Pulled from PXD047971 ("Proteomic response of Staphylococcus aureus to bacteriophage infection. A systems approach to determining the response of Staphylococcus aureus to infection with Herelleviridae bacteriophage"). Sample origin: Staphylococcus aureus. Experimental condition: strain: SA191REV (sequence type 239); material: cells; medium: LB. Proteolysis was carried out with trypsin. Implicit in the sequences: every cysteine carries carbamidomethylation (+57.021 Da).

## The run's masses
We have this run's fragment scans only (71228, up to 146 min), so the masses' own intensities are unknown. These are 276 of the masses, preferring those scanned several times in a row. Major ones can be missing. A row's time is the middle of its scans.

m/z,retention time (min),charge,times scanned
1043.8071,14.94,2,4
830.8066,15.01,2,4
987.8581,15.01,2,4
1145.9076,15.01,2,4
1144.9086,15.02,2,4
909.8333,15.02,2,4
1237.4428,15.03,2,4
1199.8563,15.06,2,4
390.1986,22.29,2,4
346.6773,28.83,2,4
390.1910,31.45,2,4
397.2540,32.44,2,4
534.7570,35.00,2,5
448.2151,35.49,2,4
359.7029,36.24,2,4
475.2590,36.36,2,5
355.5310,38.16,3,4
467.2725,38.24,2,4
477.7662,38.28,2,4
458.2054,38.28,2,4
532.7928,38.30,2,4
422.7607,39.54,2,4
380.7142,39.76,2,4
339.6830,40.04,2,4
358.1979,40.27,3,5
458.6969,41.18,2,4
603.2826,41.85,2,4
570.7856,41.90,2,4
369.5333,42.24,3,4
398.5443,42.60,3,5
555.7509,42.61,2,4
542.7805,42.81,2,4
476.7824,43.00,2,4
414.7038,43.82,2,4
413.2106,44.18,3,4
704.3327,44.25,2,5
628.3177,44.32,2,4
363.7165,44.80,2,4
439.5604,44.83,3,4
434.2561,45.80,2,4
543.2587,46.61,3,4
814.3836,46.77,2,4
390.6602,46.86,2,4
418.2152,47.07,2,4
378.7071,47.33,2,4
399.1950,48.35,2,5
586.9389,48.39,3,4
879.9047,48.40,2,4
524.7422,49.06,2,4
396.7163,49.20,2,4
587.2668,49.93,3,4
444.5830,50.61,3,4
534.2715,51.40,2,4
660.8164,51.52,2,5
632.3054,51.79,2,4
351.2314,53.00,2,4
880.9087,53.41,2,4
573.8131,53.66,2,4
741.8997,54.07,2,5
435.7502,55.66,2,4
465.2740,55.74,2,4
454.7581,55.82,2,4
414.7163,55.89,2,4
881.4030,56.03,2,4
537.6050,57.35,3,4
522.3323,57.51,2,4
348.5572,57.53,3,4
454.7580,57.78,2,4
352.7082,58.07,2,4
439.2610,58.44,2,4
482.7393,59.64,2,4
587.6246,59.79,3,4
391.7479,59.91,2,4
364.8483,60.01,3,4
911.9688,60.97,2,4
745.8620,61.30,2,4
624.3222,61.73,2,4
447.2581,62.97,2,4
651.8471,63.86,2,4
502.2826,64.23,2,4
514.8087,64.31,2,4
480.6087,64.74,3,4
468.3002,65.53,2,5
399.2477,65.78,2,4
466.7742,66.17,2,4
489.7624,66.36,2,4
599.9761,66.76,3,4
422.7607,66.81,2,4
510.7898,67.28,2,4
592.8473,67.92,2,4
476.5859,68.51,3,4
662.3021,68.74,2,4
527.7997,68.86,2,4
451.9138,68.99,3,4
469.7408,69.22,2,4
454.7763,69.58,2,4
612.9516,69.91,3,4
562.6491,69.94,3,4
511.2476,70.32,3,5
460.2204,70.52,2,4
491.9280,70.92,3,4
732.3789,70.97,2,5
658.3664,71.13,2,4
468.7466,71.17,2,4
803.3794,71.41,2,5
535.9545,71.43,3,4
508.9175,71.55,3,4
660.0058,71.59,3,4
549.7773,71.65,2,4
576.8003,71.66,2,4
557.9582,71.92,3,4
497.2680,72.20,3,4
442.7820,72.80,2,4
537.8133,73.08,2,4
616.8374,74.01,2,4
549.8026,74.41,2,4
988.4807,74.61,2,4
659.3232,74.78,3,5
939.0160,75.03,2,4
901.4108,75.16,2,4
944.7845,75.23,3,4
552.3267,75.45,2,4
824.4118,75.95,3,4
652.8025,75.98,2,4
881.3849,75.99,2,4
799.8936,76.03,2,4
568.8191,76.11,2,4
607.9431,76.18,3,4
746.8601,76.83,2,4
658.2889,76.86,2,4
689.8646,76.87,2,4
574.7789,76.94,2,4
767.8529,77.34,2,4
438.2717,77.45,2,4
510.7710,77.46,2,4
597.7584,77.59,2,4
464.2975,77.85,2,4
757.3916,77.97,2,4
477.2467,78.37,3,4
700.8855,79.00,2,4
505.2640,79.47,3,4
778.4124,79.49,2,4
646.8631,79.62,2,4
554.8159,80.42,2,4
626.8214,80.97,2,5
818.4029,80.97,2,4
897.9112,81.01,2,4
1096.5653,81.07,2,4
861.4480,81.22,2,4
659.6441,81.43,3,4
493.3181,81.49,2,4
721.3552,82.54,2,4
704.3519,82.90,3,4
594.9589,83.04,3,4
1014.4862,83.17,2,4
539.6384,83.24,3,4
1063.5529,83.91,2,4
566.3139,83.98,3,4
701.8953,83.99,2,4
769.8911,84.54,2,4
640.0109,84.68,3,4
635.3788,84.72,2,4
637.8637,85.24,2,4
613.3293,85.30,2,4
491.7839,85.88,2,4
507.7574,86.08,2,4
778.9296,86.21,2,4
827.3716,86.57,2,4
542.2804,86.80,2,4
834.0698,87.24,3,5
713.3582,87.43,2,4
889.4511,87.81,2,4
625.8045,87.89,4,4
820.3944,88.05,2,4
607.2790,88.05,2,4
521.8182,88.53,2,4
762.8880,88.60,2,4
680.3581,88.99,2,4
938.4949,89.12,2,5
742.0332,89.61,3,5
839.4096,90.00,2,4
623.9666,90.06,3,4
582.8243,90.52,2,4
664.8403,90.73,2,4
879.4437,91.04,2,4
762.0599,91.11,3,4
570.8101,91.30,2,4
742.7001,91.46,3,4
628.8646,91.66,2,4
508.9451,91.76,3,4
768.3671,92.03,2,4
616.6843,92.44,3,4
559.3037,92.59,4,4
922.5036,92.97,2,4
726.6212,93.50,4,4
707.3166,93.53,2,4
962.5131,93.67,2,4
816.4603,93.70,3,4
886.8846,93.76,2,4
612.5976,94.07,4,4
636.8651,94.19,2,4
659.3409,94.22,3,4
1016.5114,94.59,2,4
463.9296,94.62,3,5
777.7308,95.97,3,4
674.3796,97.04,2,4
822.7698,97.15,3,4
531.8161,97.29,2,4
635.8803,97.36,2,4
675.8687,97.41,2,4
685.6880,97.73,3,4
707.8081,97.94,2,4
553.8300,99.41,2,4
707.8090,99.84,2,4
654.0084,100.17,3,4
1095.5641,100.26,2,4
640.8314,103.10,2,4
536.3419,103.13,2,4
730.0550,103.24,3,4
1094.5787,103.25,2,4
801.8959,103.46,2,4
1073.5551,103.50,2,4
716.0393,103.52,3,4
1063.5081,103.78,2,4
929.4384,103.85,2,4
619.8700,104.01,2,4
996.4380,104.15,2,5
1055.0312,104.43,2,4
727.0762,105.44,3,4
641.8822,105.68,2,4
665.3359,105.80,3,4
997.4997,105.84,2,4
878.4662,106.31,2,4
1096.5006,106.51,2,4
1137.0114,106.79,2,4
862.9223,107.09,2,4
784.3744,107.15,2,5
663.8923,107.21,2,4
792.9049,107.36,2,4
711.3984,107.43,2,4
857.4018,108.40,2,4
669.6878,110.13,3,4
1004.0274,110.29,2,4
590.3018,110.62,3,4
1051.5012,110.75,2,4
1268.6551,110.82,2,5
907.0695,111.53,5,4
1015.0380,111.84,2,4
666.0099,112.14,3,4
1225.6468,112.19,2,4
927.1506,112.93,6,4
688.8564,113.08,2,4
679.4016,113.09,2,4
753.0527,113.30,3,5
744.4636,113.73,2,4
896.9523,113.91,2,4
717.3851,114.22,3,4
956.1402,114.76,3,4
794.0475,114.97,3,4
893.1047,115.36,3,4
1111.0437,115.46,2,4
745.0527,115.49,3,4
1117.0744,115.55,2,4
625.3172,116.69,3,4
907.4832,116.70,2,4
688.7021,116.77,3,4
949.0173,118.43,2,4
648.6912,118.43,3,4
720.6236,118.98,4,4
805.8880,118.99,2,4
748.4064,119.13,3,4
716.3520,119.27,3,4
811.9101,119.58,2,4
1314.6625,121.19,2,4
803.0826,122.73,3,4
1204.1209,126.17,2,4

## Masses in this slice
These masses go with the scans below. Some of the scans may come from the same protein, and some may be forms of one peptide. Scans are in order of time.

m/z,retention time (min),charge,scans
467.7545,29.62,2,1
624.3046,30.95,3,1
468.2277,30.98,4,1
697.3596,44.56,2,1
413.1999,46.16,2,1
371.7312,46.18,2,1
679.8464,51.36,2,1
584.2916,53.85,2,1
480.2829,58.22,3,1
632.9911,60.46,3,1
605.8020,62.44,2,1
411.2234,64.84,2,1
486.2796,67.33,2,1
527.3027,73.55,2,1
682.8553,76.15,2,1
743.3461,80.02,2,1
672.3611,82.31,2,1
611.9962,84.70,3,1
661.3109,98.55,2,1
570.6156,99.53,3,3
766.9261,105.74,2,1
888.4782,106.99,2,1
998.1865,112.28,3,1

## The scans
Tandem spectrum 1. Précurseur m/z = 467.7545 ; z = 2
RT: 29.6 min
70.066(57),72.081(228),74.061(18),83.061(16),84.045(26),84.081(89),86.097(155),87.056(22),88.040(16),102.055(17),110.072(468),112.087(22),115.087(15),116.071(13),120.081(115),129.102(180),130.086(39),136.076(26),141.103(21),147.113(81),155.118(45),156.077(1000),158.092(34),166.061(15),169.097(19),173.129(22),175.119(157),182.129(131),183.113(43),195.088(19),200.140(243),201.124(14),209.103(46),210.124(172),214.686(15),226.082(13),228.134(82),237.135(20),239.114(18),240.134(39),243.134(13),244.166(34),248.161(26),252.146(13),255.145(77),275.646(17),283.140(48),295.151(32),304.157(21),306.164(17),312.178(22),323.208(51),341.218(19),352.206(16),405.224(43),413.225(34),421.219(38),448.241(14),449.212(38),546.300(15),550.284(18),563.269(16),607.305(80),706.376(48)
Fragment ions:
| m/z | ion |
|---|---|
| 175.119 | y1 |
| 312.178 | y2 |
| 413.225 | y3 |
| 550.284 | y4 |
| 275.646 | y4++ |
| 607.305 | y5 |
| 304.157 | y5++ |
| 706.376 | y6 |
| 228.134 | b2 |
| 158.092 | y1-NH3 |
| 295.151 | y2-NH3 |
| 210.124 | b2-H2O |
| 87.056 | a1 |
| 200.140 | a2 |
| 195.088 | int GH |
| 239.114 | int HT |
| 72.081 | V immonium |
| 74.061 | T immonium |
| 86.097 | L/I immonium |
| 110.072 | H immonium |
| 112.087 | R-NH3 immonium |
Call: NLVGHTHR picked at isotope +1
Certainty: 99%
From: Peptidase M20 domain-containing protein 2 (hmrA, A0A224B3T2)

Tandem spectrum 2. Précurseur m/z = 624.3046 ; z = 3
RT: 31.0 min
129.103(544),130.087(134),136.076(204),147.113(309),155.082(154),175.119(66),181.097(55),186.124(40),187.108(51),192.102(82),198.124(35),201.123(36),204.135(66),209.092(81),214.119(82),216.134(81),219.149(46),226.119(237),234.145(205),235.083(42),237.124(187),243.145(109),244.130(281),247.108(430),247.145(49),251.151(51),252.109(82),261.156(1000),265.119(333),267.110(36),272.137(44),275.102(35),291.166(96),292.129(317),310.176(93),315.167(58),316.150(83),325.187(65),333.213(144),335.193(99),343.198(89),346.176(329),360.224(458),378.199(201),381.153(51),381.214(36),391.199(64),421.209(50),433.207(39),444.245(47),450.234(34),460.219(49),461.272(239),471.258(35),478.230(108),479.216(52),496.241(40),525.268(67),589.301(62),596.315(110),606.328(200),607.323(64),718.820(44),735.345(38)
Fragment ions:
| m/z | ion |
|---|---|
| 147.113 | y1 |
| 234.145 | y2 |
| 335.193 | y3 |
| 155.082 | b2 |
| 735.345 | b7 |
| 460.219 | b9++ |
| 718.820 | b13++ |
| 129.103 | y1-H2O |
| 130.087 | y1-NH3 |
| 216.134 | y2-H2O |
Call: GPVNHETPSHENHVTSK picked at isotope +1
Certainty: 80%
Other contenders: something else 20%
From: MFS transporter (CNH36_13760, A0A133PV10), if the peptide is right

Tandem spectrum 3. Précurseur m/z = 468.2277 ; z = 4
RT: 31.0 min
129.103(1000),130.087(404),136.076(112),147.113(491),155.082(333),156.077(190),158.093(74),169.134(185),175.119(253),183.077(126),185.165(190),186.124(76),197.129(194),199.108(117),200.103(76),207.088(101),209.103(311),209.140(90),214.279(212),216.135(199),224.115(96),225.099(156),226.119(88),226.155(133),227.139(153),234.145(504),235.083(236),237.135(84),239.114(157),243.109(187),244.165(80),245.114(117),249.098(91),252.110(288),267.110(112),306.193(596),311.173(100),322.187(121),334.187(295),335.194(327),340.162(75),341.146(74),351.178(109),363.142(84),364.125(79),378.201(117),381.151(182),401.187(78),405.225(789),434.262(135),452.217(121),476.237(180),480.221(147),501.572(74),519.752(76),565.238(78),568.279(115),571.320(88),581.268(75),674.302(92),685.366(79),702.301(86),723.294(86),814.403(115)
Fragment ions:
| m/z | ion |
|---|---|
| 147.113 | y1 |
| 234.145 | y2 |
| 335.194 | y3 |
| 434.262 | y4 |
| 571.320 | y5 |
| 685.366 | y6 |
| 814.403 | y7 |
| 476.237 | y8++ |
| 519.752 | y9++ |
| 568.279 | y10++ |
| 501.572 | y13+++ |
| 155.082 | b2 |
| 129.103 | y1-H2O |
| 130.087 | y1-NH3 |
| 216.135 | y2-H2O |
| 226.155 | a3 |
| 311.173 | int PVN |
| 351.178 | int VNH |
| 363.142 | int NHE-H2O |
| 381.151 | int NHE |
| 480.221 | int VNHE |
| 565.238 | int PSHEN |
| 702.301 | int PSHENH |
Call: GPVNHETPSHENHVTSK
Certainty: 99%
From: MFS transporter (CNH36_13760, A0A133PV10)

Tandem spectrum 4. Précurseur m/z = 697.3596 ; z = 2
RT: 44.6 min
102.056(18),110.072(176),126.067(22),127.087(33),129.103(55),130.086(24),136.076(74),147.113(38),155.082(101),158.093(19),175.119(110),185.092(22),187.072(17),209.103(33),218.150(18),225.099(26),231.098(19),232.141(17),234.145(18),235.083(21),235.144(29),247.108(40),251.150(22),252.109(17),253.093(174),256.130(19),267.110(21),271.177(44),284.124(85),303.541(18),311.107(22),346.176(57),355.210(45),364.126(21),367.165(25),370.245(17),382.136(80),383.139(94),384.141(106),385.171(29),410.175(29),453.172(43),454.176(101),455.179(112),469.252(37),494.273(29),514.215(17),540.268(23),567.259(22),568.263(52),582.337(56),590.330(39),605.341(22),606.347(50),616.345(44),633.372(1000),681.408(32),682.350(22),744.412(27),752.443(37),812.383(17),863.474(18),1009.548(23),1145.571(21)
Fragment ions:
| m/z | ion |
|---|---|
| 147.113 | y1 |
| 218.150 | y2 |
| 355.210 | y3 |
| 469.252 | y4 |
| 582.337 | y5 |
| 681.408 | y6 |
| 752.443 | y7 |
| 1009.548 | y9 |
| 155.082 | b2 |
| 284.124 | b3 |
| 385.171 | b4 |
| 514.215 | b5 |
| 812.383 | b8 |
| 129.103 | y1-H2O |
| 130.086 | y1-NH3 |
| 863.474 | y8-NH3 |
| 367.165 | b4-H2O |
| 127.087 | a2 |
| 256.130 | a3 |
| 102.056 | E immonium |
| 110.072 | H immonium |
Call: PGETEQAVLNHAK
Certainty: 99%
From: Efflux RND transporter permease subunit (D7S40_09055, A0A641A7L3)

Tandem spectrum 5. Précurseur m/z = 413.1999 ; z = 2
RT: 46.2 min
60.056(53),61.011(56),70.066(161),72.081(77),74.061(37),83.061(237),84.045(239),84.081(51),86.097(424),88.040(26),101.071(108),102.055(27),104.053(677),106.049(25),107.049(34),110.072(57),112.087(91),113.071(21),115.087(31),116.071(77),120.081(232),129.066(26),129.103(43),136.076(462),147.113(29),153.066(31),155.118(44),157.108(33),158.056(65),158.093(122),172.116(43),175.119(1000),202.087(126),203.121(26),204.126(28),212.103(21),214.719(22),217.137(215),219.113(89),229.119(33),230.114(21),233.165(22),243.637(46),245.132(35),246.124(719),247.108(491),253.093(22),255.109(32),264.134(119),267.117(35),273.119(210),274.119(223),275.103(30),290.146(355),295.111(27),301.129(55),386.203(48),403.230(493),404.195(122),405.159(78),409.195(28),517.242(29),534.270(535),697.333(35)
Fragment ions: no assignments
Call: none found

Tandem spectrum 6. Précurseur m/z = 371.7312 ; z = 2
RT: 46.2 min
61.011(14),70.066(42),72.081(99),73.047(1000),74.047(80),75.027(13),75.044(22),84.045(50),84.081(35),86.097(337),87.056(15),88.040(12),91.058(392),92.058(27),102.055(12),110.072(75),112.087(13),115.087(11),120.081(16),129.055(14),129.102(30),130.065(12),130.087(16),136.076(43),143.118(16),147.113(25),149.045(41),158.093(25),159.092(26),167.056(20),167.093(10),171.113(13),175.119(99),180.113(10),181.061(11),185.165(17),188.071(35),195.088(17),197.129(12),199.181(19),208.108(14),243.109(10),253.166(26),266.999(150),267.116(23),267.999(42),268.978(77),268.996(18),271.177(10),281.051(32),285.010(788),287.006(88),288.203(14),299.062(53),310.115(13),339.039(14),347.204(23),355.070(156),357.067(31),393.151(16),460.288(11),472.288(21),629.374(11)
Fragment ions:
| m/z | ion |
|---|---|
| 175.119 | y1 |
| 288.203 | y2 |
| 629.374 | y7 |
| 171.113 | b2 |
| 158.093 | y1-NH3 |
| 271.177 | y2-NH3 |
| 143.118 | a2 |
| 86.097 | L/I immonium |
| 112.087 | R-NH3 immonium |
Call: LGGGGLIR
Certainty: 50%
Other contenders: something else 50%
From: ABC transporter (yigZ, X5DRY1), if the peptide is right

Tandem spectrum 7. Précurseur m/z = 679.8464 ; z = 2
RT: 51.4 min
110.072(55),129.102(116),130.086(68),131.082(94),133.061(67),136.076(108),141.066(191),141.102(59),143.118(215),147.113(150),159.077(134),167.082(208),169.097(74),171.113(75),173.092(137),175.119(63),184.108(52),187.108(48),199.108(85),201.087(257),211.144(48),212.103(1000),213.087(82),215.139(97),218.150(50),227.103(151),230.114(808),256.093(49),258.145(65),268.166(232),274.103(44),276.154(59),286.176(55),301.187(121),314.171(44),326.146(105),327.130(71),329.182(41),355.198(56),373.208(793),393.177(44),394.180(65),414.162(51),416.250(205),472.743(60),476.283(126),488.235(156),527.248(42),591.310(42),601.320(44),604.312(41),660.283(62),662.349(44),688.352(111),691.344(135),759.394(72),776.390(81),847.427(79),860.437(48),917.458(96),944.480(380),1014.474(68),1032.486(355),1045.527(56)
Fragment ions:
| m/z | ion |
|---|---|
| 147.113 | y1 |
| 218.150 | y2 |
| 416.250 | y4 |
| 604.312 | y6 |
| 691.344 | y7 |
| 159.077 | b2 |
| 230.114 | b3 |
| 129.102 | y1-H2O |
| 130.086 | y1-NH3 |
| 301.187 | y3-H2O |
| 141.066 | b2-H2O |
| 212.103 | b3-H2O |
| 131.082 | a2 |
| 258.145 | int ISG |
| 326.146 | int PNN |
Call: ASAPNNISGMPTAK
Certainty: 90%
From: Efflux RND transporter permease subunit (D7S40_09055, A0A641A7L3)

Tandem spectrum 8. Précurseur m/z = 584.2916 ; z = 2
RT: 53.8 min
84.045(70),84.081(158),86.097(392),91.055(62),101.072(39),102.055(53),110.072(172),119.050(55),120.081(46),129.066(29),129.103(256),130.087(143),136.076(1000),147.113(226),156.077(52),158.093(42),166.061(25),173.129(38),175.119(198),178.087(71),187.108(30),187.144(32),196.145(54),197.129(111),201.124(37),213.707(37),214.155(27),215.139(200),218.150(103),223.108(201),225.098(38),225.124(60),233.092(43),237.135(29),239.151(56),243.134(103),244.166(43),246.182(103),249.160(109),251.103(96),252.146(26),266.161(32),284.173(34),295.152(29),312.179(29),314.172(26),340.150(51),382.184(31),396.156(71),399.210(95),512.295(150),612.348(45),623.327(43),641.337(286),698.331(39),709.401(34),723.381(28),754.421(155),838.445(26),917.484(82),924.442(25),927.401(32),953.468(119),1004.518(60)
Fragment ions:
| m/z | ion |
|---|---|
| 175.119 | y1 |
| 312.179 | y2 |
| 399.210 | y3 |
| 512.295 | y4 |
| 641.337 | y5 |
| 754.421 | y6 |
| 917.484 | y7 |
| 1004.518 | y8 |
| 251.103 | b2 |
| 158.093 | y1-NH3 |
| 295.152 | y2-NH3 |
| 382.184 | y3-NH3 |
| 623.327 | y5-H2O |
| 233.092 | b2-H2O |
| 396.156 | b3-H2O |
| 223.108 | a2 |
| 173.129 | int IS-CO |
| 201.124 | int IS |
| 215.139 | int IE-CO |
| 225.098 | int SH |
| 225.124 | int IE-H2O |
| 243.134 | int IE |
| 84.045 | E-H2O immonium |
| 86.097 | L/I immonium |
| 102.055 | E immonium |
| 110.072 | H immonium |
| 136.076 | Y immonium |
Call: YSYIEISHR
Certainty: 99%
From: Peptidase M20 domain-containing protein 2 (hmrA, A0A224B3T2)

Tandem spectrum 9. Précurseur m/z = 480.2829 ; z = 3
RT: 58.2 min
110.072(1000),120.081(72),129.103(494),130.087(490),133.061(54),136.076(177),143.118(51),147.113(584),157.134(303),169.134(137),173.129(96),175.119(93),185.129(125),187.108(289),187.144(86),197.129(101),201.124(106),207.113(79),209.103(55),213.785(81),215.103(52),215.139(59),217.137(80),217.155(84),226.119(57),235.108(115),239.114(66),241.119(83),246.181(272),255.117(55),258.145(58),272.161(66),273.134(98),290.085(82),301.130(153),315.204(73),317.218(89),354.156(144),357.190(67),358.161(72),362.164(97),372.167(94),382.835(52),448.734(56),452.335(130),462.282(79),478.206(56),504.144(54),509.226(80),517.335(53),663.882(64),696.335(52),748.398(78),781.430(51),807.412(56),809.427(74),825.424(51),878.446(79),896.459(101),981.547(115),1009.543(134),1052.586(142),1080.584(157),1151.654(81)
Fragment ions:
| m/z | ion |
|---|---|
| 147.113 | y1 |
| 246.181 | y2 |
| 317.218 | y3 |
| 517.335 | y5 |
| 185.129 | b2 |
| 809.427 | b7 |
| 1009.543 | b9 |
| 129.103 | y1-H2O |
| 130.087 | y1-NH3 |
| 157.134 | a2 |
| 781.430 | a7 |
| 981.547 | a9 |
| 272.161 | int SLA |
| 357.190 | int AER |
Call: LAERPQNLSLAVK
Certainty: 99%
From: proline dehydrogenase (fadM, A0A390ZXL9)

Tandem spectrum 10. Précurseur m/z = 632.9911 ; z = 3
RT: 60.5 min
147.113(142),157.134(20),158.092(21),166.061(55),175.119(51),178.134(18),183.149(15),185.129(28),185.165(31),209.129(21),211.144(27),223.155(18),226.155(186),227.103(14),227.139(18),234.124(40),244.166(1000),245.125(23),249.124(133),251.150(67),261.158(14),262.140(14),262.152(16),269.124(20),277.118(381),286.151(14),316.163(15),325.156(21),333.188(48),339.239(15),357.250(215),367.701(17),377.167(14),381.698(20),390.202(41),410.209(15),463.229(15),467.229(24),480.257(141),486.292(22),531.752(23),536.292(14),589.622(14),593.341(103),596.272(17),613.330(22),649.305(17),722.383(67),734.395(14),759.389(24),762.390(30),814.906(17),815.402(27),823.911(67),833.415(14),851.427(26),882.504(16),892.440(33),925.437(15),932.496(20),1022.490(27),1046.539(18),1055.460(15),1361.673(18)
Fragment ions:
| m/z | ion |
|---|---|
| 175.119 | y1 |
| 262.152 | y2 |
| 333.188 | y3 |
| 480.257 | y4 |
| 593.341 | y5 |
| 722.383 | y6 |
| 851.427 | y7 |
| 1022.490 | y9 |
| 1361.673 | y12 |
| 759.389 | y13++ |
| 823.911 | y14++ |
| 892.440 | y15++ |
| 251.150 | b2 |
| 536.292 | b4 |
| 762.390 | b6 |
| 381.698 | b6++ |
| 932.496 | b8 |
| 1046.539 | b9 |
| 158.092 | y1-NH3 |
| 245.125 | y2-NH3 |
| 316.163 | y3-NH3 |
| 463.229 | y4-NH3 |
| 833.415 | y7-H2O |
| 814.906 | y14-H2O++ |
| 815.402 | y14-NH3++ |
| 223.155 | a2 |
| 734.395 | a6 |
| 390.202 | int EIF |
Call: IHERPELGNEEIFASR
Certainty: 99%
From: Peptidase M20 domain-containing protein 2 (hmrA, A0A224B3T2)

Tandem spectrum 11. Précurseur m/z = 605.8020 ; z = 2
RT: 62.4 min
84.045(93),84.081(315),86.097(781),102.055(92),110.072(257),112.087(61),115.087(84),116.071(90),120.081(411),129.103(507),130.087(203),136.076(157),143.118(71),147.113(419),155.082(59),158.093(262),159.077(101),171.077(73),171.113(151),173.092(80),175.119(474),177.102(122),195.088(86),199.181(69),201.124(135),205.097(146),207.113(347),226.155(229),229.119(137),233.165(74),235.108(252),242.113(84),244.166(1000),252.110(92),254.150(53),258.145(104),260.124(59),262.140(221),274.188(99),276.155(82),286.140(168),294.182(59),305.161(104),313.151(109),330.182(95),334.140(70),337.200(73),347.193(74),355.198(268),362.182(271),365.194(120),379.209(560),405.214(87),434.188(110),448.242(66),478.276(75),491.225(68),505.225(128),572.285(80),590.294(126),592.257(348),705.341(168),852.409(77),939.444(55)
Fragment ions:
| m/z | ion |
|---|---|
| 147.113 | y1 |
| 262.140 | y2 |
| 434.188 | y4 |
| 505.225 | y5 |
| 592.257 | y6 |
| 705.341 | y7 |
| 852.409 | y8 |
| 939.444 | y9 |
| 171.113 | b2 |
| 129.103 | y1-H2O |
| 130.087 | y1-NH3 |
| 254.150 | b3-H2O |
| 143.118 | a2 |
| 244.166 | a3 |
| 84.081 | K-NH3 immonium |
| 86.097 | L/I immonium |
| 120.081 | F immonium |
Call: LGTSFISAGDDK
Certainty: 99%
From: Efflux RND transporter permease subunit (D7S40_09055, A0A641A7L3)

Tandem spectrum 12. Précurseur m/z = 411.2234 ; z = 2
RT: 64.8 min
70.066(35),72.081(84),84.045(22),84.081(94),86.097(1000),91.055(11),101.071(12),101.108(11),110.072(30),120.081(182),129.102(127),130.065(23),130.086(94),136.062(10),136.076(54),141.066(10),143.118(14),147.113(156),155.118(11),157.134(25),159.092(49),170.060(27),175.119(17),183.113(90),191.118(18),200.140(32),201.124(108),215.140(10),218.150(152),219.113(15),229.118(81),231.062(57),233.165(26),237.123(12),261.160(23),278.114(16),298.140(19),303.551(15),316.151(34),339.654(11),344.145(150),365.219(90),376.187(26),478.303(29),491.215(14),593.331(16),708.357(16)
Fragment ions:
| m/z | ion |
|---|---|
| 147.113 | y1 |
| 218.150 | y2 |
| 365.219 | y3 |
| 478.303 | y4 |
| 593.331 | y5 |
| 708.357 | y6 |
| 229.118 | b2 |
| 344.145 | b3 |
| 129.102 | y1-H2O |
| 130.086 | y1-NH3 |
| 200.140 | y2-H2O |
| 201.124 | a2 |
| 316.151 | a3 |
| 191.118 | int FA-CO |
| 219.113 | int FA |
| 231.062 | int DD |
| 233.165 | int LF-CO |
| 261.160 | int LF |
| 376.187 | int DLF |
| 491.215 | int DDLF |
| 84.081 | K-NH3 immonium |
| 86.097 | L/I immonium |
| 101.108 | K immonium |
| 120.081 | F immonium |
Call: LDDLFAK
Certainty: 99%
From: Peptidase M20 domain-containing protein 2 (hmrA, A0A224B3T2)

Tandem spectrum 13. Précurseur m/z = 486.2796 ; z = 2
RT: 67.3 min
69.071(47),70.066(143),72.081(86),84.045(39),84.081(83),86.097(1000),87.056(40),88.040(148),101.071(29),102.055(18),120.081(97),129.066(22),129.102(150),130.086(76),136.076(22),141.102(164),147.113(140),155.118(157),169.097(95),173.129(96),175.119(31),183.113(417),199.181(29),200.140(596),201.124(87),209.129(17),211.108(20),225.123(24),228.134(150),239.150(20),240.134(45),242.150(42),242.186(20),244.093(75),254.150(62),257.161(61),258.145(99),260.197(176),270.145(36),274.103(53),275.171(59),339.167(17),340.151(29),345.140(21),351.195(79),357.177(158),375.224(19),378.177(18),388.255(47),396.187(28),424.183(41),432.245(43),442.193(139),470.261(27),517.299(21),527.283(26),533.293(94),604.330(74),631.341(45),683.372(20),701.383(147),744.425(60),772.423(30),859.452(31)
Fragment ions:
| m/z | ion |
|---|---|
| 147.113 | y1 |
| 631.341 | y6 |
| 744.425 | y7 |
| 228.134 | b2 |
| 470.261 | b4 |
| 129.102 | y1-H2O |
| 130.086 | y1-NH3 |
| 211.108 | b2-NH3 |
| 101.071 | a1 |
| 200.140 | a2 |
| 72.081 | V immonium |
| 84.045 | E-H2O immonium |
| 84.081 | K-NH3 immonium |
| 86.097 | L/I immonium |
| 102.055 | E immonium |
Call: QVIEQIGGK
Certainty: 55%
Other contenders: something else 45%
From: Peptidase M20 domain-containing protein 2 (hmrA, A0A224B3T2), if the peptide is right

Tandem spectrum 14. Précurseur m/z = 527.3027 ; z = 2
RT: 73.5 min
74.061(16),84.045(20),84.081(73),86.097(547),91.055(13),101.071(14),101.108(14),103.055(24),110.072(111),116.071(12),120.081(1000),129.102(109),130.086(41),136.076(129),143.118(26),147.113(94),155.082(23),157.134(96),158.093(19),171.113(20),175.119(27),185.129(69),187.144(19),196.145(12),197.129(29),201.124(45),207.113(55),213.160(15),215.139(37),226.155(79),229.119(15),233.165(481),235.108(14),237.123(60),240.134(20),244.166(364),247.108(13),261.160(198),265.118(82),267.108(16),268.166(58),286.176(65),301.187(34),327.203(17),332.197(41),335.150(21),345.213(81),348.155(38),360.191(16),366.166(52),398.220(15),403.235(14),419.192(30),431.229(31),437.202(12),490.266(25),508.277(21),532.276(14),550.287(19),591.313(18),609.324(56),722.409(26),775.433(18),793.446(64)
Fragment ions:
| m/z | ion |
|---|---|
| 147.113 | y1 |
| 244.166 | y2 |
| 345.213 | y3 |
| 508.277 | y4 |
| 609.324 | y5 |
| 722.409 | y6 |
| 793.446 | y7 |
| 261.160 | b2 |
| 332.197 | b3 |
| 129.102 | y1-H2O |
| 130.086 | y1-NH3 |
| 226.155 | y2-H2O |
| 327.203 | y3-H2O |
| 490.266 | y4-H2O |
| 591.313 | y5-H2O |
| 775.433 | y7-H2O |
| 233.165 | a2 |
| 157.134 | int LA-CO |
| 185.129 | int LA |
| 187.144 | int IT-CO |
| 197.129 | int IT-H2O |
| 215.139 | int IT |
| 237.123 | int TY-CO |
| 247.108 | int TY-H2O |
| 265.118 | int TY |
| 268.166 | int AIT-H2O |
| 286.176 | int AIT |
| 348.155 | int TYT-H2O |
| 366.166 | int TYT |
| 74.061 | T immonium |
| 84.081 | K-NH3 immonium |
| 86.097 | L/I immonium |
| 101.108 | K immonium |
| 120.081 | F immonium |
| 136.076 | Y immonium |
Call: FLAITYTPK
Certainty: 99%
From: Efflux RND transporter permease subunit (D7S40_09055, A0A641A7L3)

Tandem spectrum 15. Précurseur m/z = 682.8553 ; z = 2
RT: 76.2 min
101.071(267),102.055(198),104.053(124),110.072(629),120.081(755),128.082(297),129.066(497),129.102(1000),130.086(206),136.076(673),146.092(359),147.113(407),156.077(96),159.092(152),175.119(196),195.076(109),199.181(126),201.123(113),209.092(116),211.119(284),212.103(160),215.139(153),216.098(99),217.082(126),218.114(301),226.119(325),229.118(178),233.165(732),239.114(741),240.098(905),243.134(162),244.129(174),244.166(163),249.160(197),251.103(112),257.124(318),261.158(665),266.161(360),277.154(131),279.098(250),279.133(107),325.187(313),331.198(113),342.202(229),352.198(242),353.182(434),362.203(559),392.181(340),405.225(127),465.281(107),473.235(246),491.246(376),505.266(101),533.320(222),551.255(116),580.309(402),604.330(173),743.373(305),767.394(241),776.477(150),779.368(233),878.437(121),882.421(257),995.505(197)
Fragment ions:
| m/z | ion |
|---|---|
| 147.113 | y1 |
| 261.158 | y2 |
| 362.203 | y3 |
| 491.246 | y4 |
| 604.330 | y5 |
| 767.394 | y6 |
| 882.421 | y7 |
| 995.505 | y8 |
| 257.124 | b2 |
| 129.102 | y1-H2O |
| 130.086 | y1-NH3 |
| 244.129 | y2-NH3 |
| 473.235 | y4-H2O |
| 239.114 | b2-H2O |
| 240.098 | b2-NH3 |
| 352.198 | b3-H2O |
| 353.182 | b3-NH3 |
| 465.281 | b4-H2O |
| 580.309 | b5-H2O |
| 743.373 | b6-H2O |
| 101.071 | a1 |
| 201.123 | int LD-CO |
| 215.139 | int IE-CO |
| 216.098 | int TN |
| 229.118 | int LD |
| 243.134 | int IE |
| 249.160 | int YI-CO |
| 251.103 | int DY-CO |
| 277.154 | int YI |
| 279.098 | int DY |
| 342.202 | int ILD |
| 392.181 | int LDY |
| 505.266 | int ILDY |
| 102.055 | E immonium |
| 136.076 | Y immonium |
Call: QQILDYIETNK
Certainty: 99%
From: Peptidase M20 domain-containing protein 2 (hmrA, A0A224B3T2)

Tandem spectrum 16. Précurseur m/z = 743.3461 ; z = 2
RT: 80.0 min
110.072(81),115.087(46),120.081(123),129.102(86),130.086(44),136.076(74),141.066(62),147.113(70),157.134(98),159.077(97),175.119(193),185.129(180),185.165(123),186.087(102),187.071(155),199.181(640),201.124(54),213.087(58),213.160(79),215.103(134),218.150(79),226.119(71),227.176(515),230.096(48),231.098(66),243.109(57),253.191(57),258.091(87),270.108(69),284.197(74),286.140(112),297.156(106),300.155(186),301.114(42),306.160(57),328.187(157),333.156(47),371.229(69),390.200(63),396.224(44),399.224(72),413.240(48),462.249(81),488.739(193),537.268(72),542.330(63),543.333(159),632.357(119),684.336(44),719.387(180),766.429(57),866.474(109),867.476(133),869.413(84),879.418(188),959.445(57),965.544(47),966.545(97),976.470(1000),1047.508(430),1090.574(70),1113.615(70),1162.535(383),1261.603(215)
Fragment ions:
| m/z | ion |
|---|---|
| 147.113 | y1 |
| 218.150 | y2 |
| 390.200 | y4 |
| 537.268 | y5 |
| 684.336 | y6 |
| 869.413 | y8 |
| 187.071 | b2 |
| 129.102 | y1-H2O |
| 130.086 | y1-NH3 |
| 201.124 | y2-NH3 |
| 270.108 | b3-H2O |
| 159.077 | a2 |
| 120.081 | F immonium |
Call: GETETVANFFGDAK
Certainty: 90%
From: Phage protein (G0Z31_13330, A0A9N8IJV1)

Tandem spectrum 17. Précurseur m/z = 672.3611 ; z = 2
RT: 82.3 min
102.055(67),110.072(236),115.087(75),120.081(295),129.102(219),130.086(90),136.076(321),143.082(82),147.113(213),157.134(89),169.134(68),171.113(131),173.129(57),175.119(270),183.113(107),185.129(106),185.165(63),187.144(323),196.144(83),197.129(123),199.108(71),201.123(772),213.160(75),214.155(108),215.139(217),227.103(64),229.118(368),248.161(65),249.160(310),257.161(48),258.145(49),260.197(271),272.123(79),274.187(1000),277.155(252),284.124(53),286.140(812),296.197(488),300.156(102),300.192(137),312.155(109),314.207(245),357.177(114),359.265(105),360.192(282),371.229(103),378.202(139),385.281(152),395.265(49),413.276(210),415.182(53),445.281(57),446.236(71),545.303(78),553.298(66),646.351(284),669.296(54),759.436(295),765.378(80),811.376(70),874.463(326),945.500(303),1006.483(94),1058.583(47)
Fragment ions:
| m/z | ion |
|---|---|
| 175.119 | y1 |
| 274.187 | y2 |
| 446.236 | y4 |
| 545.303 | y5 |
| 646.351 | y6 |
| 759.436 | y7 |
| 874.463 | y8 |
| 945.500 | y9 |
| 1058.583 | y10 |
| 171.113 | b2 |
| 286.140 | b3 |
| 257.161 | y2-NH3 |
| 258.145 | a3 |
| 272.123 | int VGD |
| 296.197 | int ITV-H2O |
| 300.156 | int DLA |
| 314.207 | int ITV |
| 357.177 | int GDLA |
| 371.229 | int ITVG |
| 415.182 | int DLAD |
Call: LGDLADITVGDVR
Certainty: 99%
From: Efflux RND transporter permease subunit (D7S40_09055, A0A641A7L3)

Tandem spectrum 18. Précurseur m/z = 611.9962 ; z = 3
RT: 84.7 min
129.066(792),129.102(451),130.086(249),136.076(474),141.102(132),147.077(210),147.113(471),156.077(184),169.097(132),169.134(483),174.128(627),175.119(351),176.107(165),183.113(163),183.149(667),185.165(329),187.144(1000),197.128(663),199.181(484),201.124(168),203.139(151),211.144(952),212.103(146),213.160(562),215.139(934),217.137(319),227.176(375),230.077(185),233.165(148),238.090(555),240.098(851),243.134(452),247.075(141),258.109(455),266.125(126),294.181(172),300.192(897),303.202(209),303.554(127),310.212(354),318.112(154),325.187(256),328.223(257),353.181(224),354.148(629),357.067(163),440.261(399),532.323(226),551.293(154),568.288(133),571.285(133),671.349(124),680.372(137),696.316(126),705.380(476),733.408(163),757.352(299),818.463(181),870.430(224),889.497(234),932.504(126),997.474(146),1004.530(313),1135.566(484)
Fragment ions:
| m/z | ion |
|---|---|
| 147.113 | y1 |
| 303.202 | y3 |
| 440.261 | y4 |
| 705.380 | y6 |
| 818.463 | y7 |
| 889.497 | y8 |
| 1004.530 | y9 |
| 1135.566 | y10 |
| 568.288 | y10++ |
| 258.109 | b2 |
| 129.102 | y1-H2O |
| 130.086 | y1-NH3 |
| 551.293 | y5-NH3 |
| 240.098 | b2-H2O |
| 353.181 | b3-H2O |
| 310.212 | int ILT-H2O |
| 318.112 | int MDA |
| 328.223 | int ILT |
Call: EQILTIMDALHQHGVK picked at isotope +1
Certainty: 99%
From: proline dehydrogenase (fadM, A0A390ZXL9)

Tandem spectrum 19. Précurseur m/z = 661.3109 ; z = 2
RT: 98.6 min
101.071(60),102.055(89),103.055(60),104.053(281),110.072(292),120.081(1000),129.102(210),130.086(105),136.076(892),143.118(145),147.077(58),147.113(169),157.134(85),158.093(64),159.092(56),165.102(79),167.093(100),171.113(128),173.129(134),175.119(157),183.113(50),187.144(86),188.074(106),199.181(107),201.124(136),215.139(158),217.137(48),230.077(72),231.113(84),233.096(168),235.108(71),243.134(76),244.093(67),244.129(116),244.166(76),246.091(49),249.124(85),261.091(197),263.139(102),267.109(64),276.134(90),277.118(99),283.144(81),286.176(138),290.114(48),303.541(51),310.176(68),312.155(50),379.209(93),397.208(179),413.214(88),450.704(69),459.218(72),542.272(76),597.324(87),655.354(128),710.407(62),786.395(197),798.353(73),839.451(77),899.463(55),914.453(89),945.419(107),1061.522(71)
Fragment ions:
| m/z | ion |
|---|---|
| 175.119 | y1 |
| 379.209 | y3 |
| 542.272 | y4 |
| 655.354 | y5 |
| 786.395 | y6 |
| 914.453 | y7 |
| 1061.522 | y8 |
| 261.091 | b2 |
| 158.093 | y1-NH3 |
| 233.096 | a2 |
| 249.124 | int EF-CO |
| 276.134 | int FQ |
| 277.118 | int EF |
| 101.071 | Q immonium |
| 102.055 | E immonium |
| 104.053 | M immonium |
| 120.081 | F immonium |
| 136.076 | Y immonium |
Call: MEFQMLYGFR
Certainty: 90%
From: proline dehydrogenase (fadM, A0A390ZXL9)

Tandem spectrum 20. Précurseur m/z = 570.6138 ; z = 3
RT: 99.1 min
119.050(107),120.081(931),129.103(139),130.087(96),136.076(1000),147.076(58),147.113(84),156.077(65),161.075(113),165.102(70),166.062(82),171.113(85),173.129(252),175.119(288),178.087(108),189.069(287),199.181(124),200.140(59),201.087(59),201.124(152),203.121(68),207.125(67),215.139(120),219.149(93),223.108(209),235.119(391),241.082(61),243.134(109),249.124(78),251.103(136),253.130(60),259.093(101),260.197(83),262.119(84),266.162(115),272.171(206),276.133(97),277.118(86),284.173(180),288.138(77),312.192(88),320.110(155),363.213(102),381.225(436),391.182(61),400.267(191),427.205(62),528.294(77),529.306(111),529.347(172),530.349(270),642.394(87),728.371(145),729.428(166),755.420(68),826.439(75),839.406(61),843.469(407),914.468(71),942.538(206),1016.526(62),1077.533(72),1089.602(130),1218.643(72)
Fragment ions:
| m/z | ion |
|---|---|
| 147.113 | y1 |
| 284.173 | y2 |
| 381.225 | y3 |
| 528.294 | y4 |
| 755.420 | y6 |
| 1016.526 | y8 |
| 189.069 | b2 |
| 320.110 | b3 |
| 129.103 | y1-H2O |
| 130.087 | y1-NH3 |
| 266.162 | y2-H2O |
| 363.213 | y3-H2O |
| 161.075 | a2 |
| 288.138 | int GMV |
| 120.081 | F immonium |
Call: MGMVFQNFNLFPHK
Certainty: 99%
From: Glutamine transport ATP-binding protein glnQ (glnQ, A0A2S6DLA3)

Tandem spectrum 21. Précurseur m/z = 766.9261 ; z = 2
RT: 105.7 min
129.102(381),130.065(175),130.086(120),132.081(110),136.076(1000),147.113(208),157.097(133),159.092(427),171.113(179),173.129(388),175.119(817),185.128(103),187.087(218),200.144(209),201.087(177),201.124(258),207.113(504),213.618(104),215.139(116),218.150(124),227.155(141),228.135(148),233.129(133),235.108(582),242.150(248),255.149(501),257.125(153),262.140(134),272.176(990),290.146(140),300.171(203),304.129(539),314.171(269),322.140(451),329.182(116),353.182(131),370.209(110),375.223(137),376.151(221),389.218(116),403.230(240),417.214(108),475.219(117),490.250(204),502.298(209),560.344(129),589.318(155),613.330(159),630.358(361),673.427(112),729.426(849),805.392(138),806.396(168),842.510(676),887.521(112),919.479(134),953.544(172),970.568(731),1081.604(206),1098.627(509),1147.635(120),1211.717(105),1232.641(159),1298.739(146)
Fragment ions:
| m/z | ion |
|---|---|
| 175.119 | y1 |
| 290.146 | y2 |
| 403.230 | y3 |
| 502.298 | y4 |
| 630.358 | y5 |
| 729.426 | y6 |
| 842.510 | y7 |
| 970.568 | y8 |
| 1098.627 | y9 |
| 1211.717 | y10 |
| 1298.739 | y11 |
| 235.108 | b2 |
| 322.140 | b3 |
| 613.330 | y5-NH3 |
| 953.544 | y8-NH3 |
| 1081.604 | y9-NH3 |
| 304.129 | b3-H2O |
| 417.214 | b4-H2O |
| 207.113 | a2 |
| 173.129 | int SL-CO |
| 201.124 | int SL |
| 228.135 | int VQ |
| 242.150 | int LQ |
| 257.125 | int QQ |
| 329.182 | int SLQ |
| 370.209 | int LQQ |
| 136.076 | Y immonium |
Call: YASLQQIVQVLDR
Certainty: 99%
From: proline dehydrogenase (fadM, A0A390ZXL9)

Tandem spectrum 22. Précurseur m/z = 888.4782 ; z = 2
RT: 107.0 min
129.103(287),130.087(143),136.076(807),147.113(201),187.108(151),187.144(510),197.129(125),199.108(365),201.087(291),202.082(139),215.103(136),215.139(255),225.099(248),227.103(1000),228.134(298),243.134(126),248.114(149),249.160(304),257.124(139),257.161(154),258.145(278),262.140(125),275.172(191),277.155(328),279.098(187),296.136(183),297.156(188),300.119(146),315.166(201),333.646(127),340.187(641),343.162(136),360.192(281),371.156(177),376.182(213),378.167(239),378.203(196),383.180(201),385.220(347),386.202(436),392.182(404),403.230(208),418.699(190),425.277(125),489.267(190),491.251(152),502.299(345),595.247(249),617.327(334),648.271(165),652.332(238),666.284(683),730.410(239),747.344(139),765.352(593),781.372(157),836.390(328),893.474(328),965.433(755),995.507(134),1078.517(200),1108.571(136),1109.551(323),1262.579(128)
Fragment ions:
| m/z | ion |
|---|---|
| 147.113 | y1 |
| 262.140 | y2 |
| 376.182 | y3 |
| 489.267 | y4 |
| 652.332 | y5 |
| 781.372 | y6 |
| 995.507 | y8 |
| 1109.551 | y9 |
| 215.139 | b2 |
| 129.103 | y1-H2O |
| 130.087 | y1-NH3 |
| 197.129 | b2-H2O |
| 187.144 | a2 |
| 136.076 | Y immonium |
Call: TIPELINTIEYLNDK
Certainty: 98%
From: proline dehydrogenase (fadM, A0A390ZXL9)

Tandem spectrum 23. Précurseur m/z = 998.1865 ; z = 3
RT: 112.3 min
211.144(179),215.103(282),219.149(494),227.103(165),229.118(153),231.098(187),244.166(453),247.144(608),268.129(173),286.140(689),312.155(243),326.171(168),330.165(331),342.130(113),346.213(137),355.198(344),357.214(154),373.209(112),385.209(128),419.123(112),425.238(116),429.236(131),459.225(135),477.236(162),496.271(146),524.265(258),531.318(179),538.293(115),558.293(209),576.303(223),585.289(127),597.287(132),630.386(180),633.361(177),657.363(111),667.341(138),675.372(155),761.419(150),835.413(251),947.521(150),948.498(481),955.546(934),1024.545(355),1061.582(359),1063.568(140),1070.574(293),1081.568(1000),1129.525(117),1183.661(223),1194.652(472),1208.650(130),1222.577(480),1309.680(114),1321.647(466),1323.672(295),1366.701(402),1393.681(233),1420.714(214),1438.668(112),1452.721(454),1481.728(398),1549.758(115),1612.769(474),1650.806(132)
Fragment ions:
| m/z | ion |
|---|---|
| 531.318 | y5 |
| 630.386 | y6 |
| 955.546 | y9 |
| 1070.574 | y10 |
| 1183.661 | y11 |
| 524.265 | b5 |
| 835.413 | b8 |
| 948.498 | b9 |
| 1061.582 | b10 |
| 1208.650 | b11 |
| 1323.672 | b12 |
| 1452.721 | b13 |
| 1650.806 | b15 |
| 761.419 | y15-H2O++ |
| 496.271 | a5 |
| 268.129 | int PTS-H2O |
| 286.140 | int PTS |
| 312.155 | int PDV |
| 326.171 | int LDP |
| 342.130 | int DEP |
| 373.209 | int TSAL |
| 385.209 | int EVVG |
| 425.238 | int PDVI |
| 585.289 | int PTSALD |
| 597.287 | int PEVVGD |
Call: ALAMHPDVILFDEPTSALDPEVVGDVLK picked at isotope +1
Certainty: 99%
From: Glutamine transport ATP-binding protein glnQ (glnQ, A0A2S6DLA3)

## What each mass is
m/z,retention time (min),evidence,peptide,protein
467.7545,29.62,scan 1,NLVGHTHR picked at isotope +1,hmrA
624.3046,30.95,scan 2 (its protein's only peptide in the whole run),GPVNHETPSHENHVTSK picked at isotope +1 (uncertain),"MFS transporter (A0A133PV10), if the peptide is right (rests on one peptide)"
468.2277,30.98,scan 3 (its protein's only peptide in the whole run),GPVNHETPSHENHVTSK,MFS transporter (A0A133PV10) (rests on one peptide)
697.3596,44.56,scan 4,PGETEQAVLNHAK,Efflux RND transporter permease subunit (A0A641A7L3)
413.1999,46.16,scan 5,unknown,-
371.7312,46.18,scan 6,LGGGGLIR (uncertain),"yigZ, if the peptide is right"
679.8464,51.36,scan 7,ASAPNNISGMPTAK,Efflux RND transporter permease subunit (A0A641A7L3)
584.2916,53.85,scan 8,YSYIEISHR,hmrA
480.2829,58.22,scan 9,LAERPQNLSLAVK,fadM
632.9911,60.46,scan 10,IHERPELGNEEIFASR,hmrA
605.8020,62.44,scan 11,LGTSFISAGDDK,Efflux RND transporter permease subunit (A0A641A7L3)
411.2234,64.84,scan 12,LDDLFAK,hmrA
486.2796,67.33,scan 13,QVIEQIGGK (uncertain),"hmrA, if the peptide is right"
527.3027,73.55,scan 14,FLAITYTPK,Efflux RND transporter permease subunit (A0A641A7L3)
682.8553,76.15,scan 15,QQILDYIETNK,hmrA
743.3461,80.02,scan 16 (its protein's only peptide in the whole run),GETETVANFFGDAK,Phage protein (A0A9N8IJV1) (rests on one peptide)
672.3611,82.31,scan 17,LGDLADITVGDVR,Efflux RND transporter permease subunit (A0A641A7L3)
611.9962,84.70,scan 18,EQILTIMDALHQHGVK picked at isotope +1,fadM
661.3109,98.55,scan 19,MEFQMLYGFR,fadM
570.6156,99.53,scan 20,MGMVFQNFNLFPHK,glnQ
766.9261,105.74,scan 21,YASLQQIVQVLDR,fadM
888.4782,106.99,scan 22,TIPELINTIEYLNDK,fadM
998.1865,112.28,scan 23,ALAMHPDVILFDEPTSALDPEVVGDVLK picked at isotope +1,glnQ

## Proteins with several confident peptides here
- Scans 1, 8, 10, 12 and 15: 5 peptides of Peptidase M20 domain-containing protein 2 (hmrA, A0A224B3T2). These scans cover residues 5-40, 290-296 and 337-344 of its 394 residues. Scan 13 may belong here too.
- Scans 4, 7, 11, 14 and 17: 5 peptides of Efflux RND transporter permease subunit (D7S40_09055, A0A641A7L3). These scans cover residues 282-308 and 586-619 of its 1055 residues.
- Scans 9, 18, 19, 21 and 22: 5 peptides of proline dehydrogenase (fadM, A0A390ZXL9). These scans cover residues 38-52, 76-91, 136-148, 246-255 and 287-299 of its 333 residues.
- Scans 20 and 23: 2 peptides of Glutamine transport ATP-binding protein glnQ (glnQ, A0A2S6DLA3). These scans cover residues 81-94 and 152-179 of its 242 residues.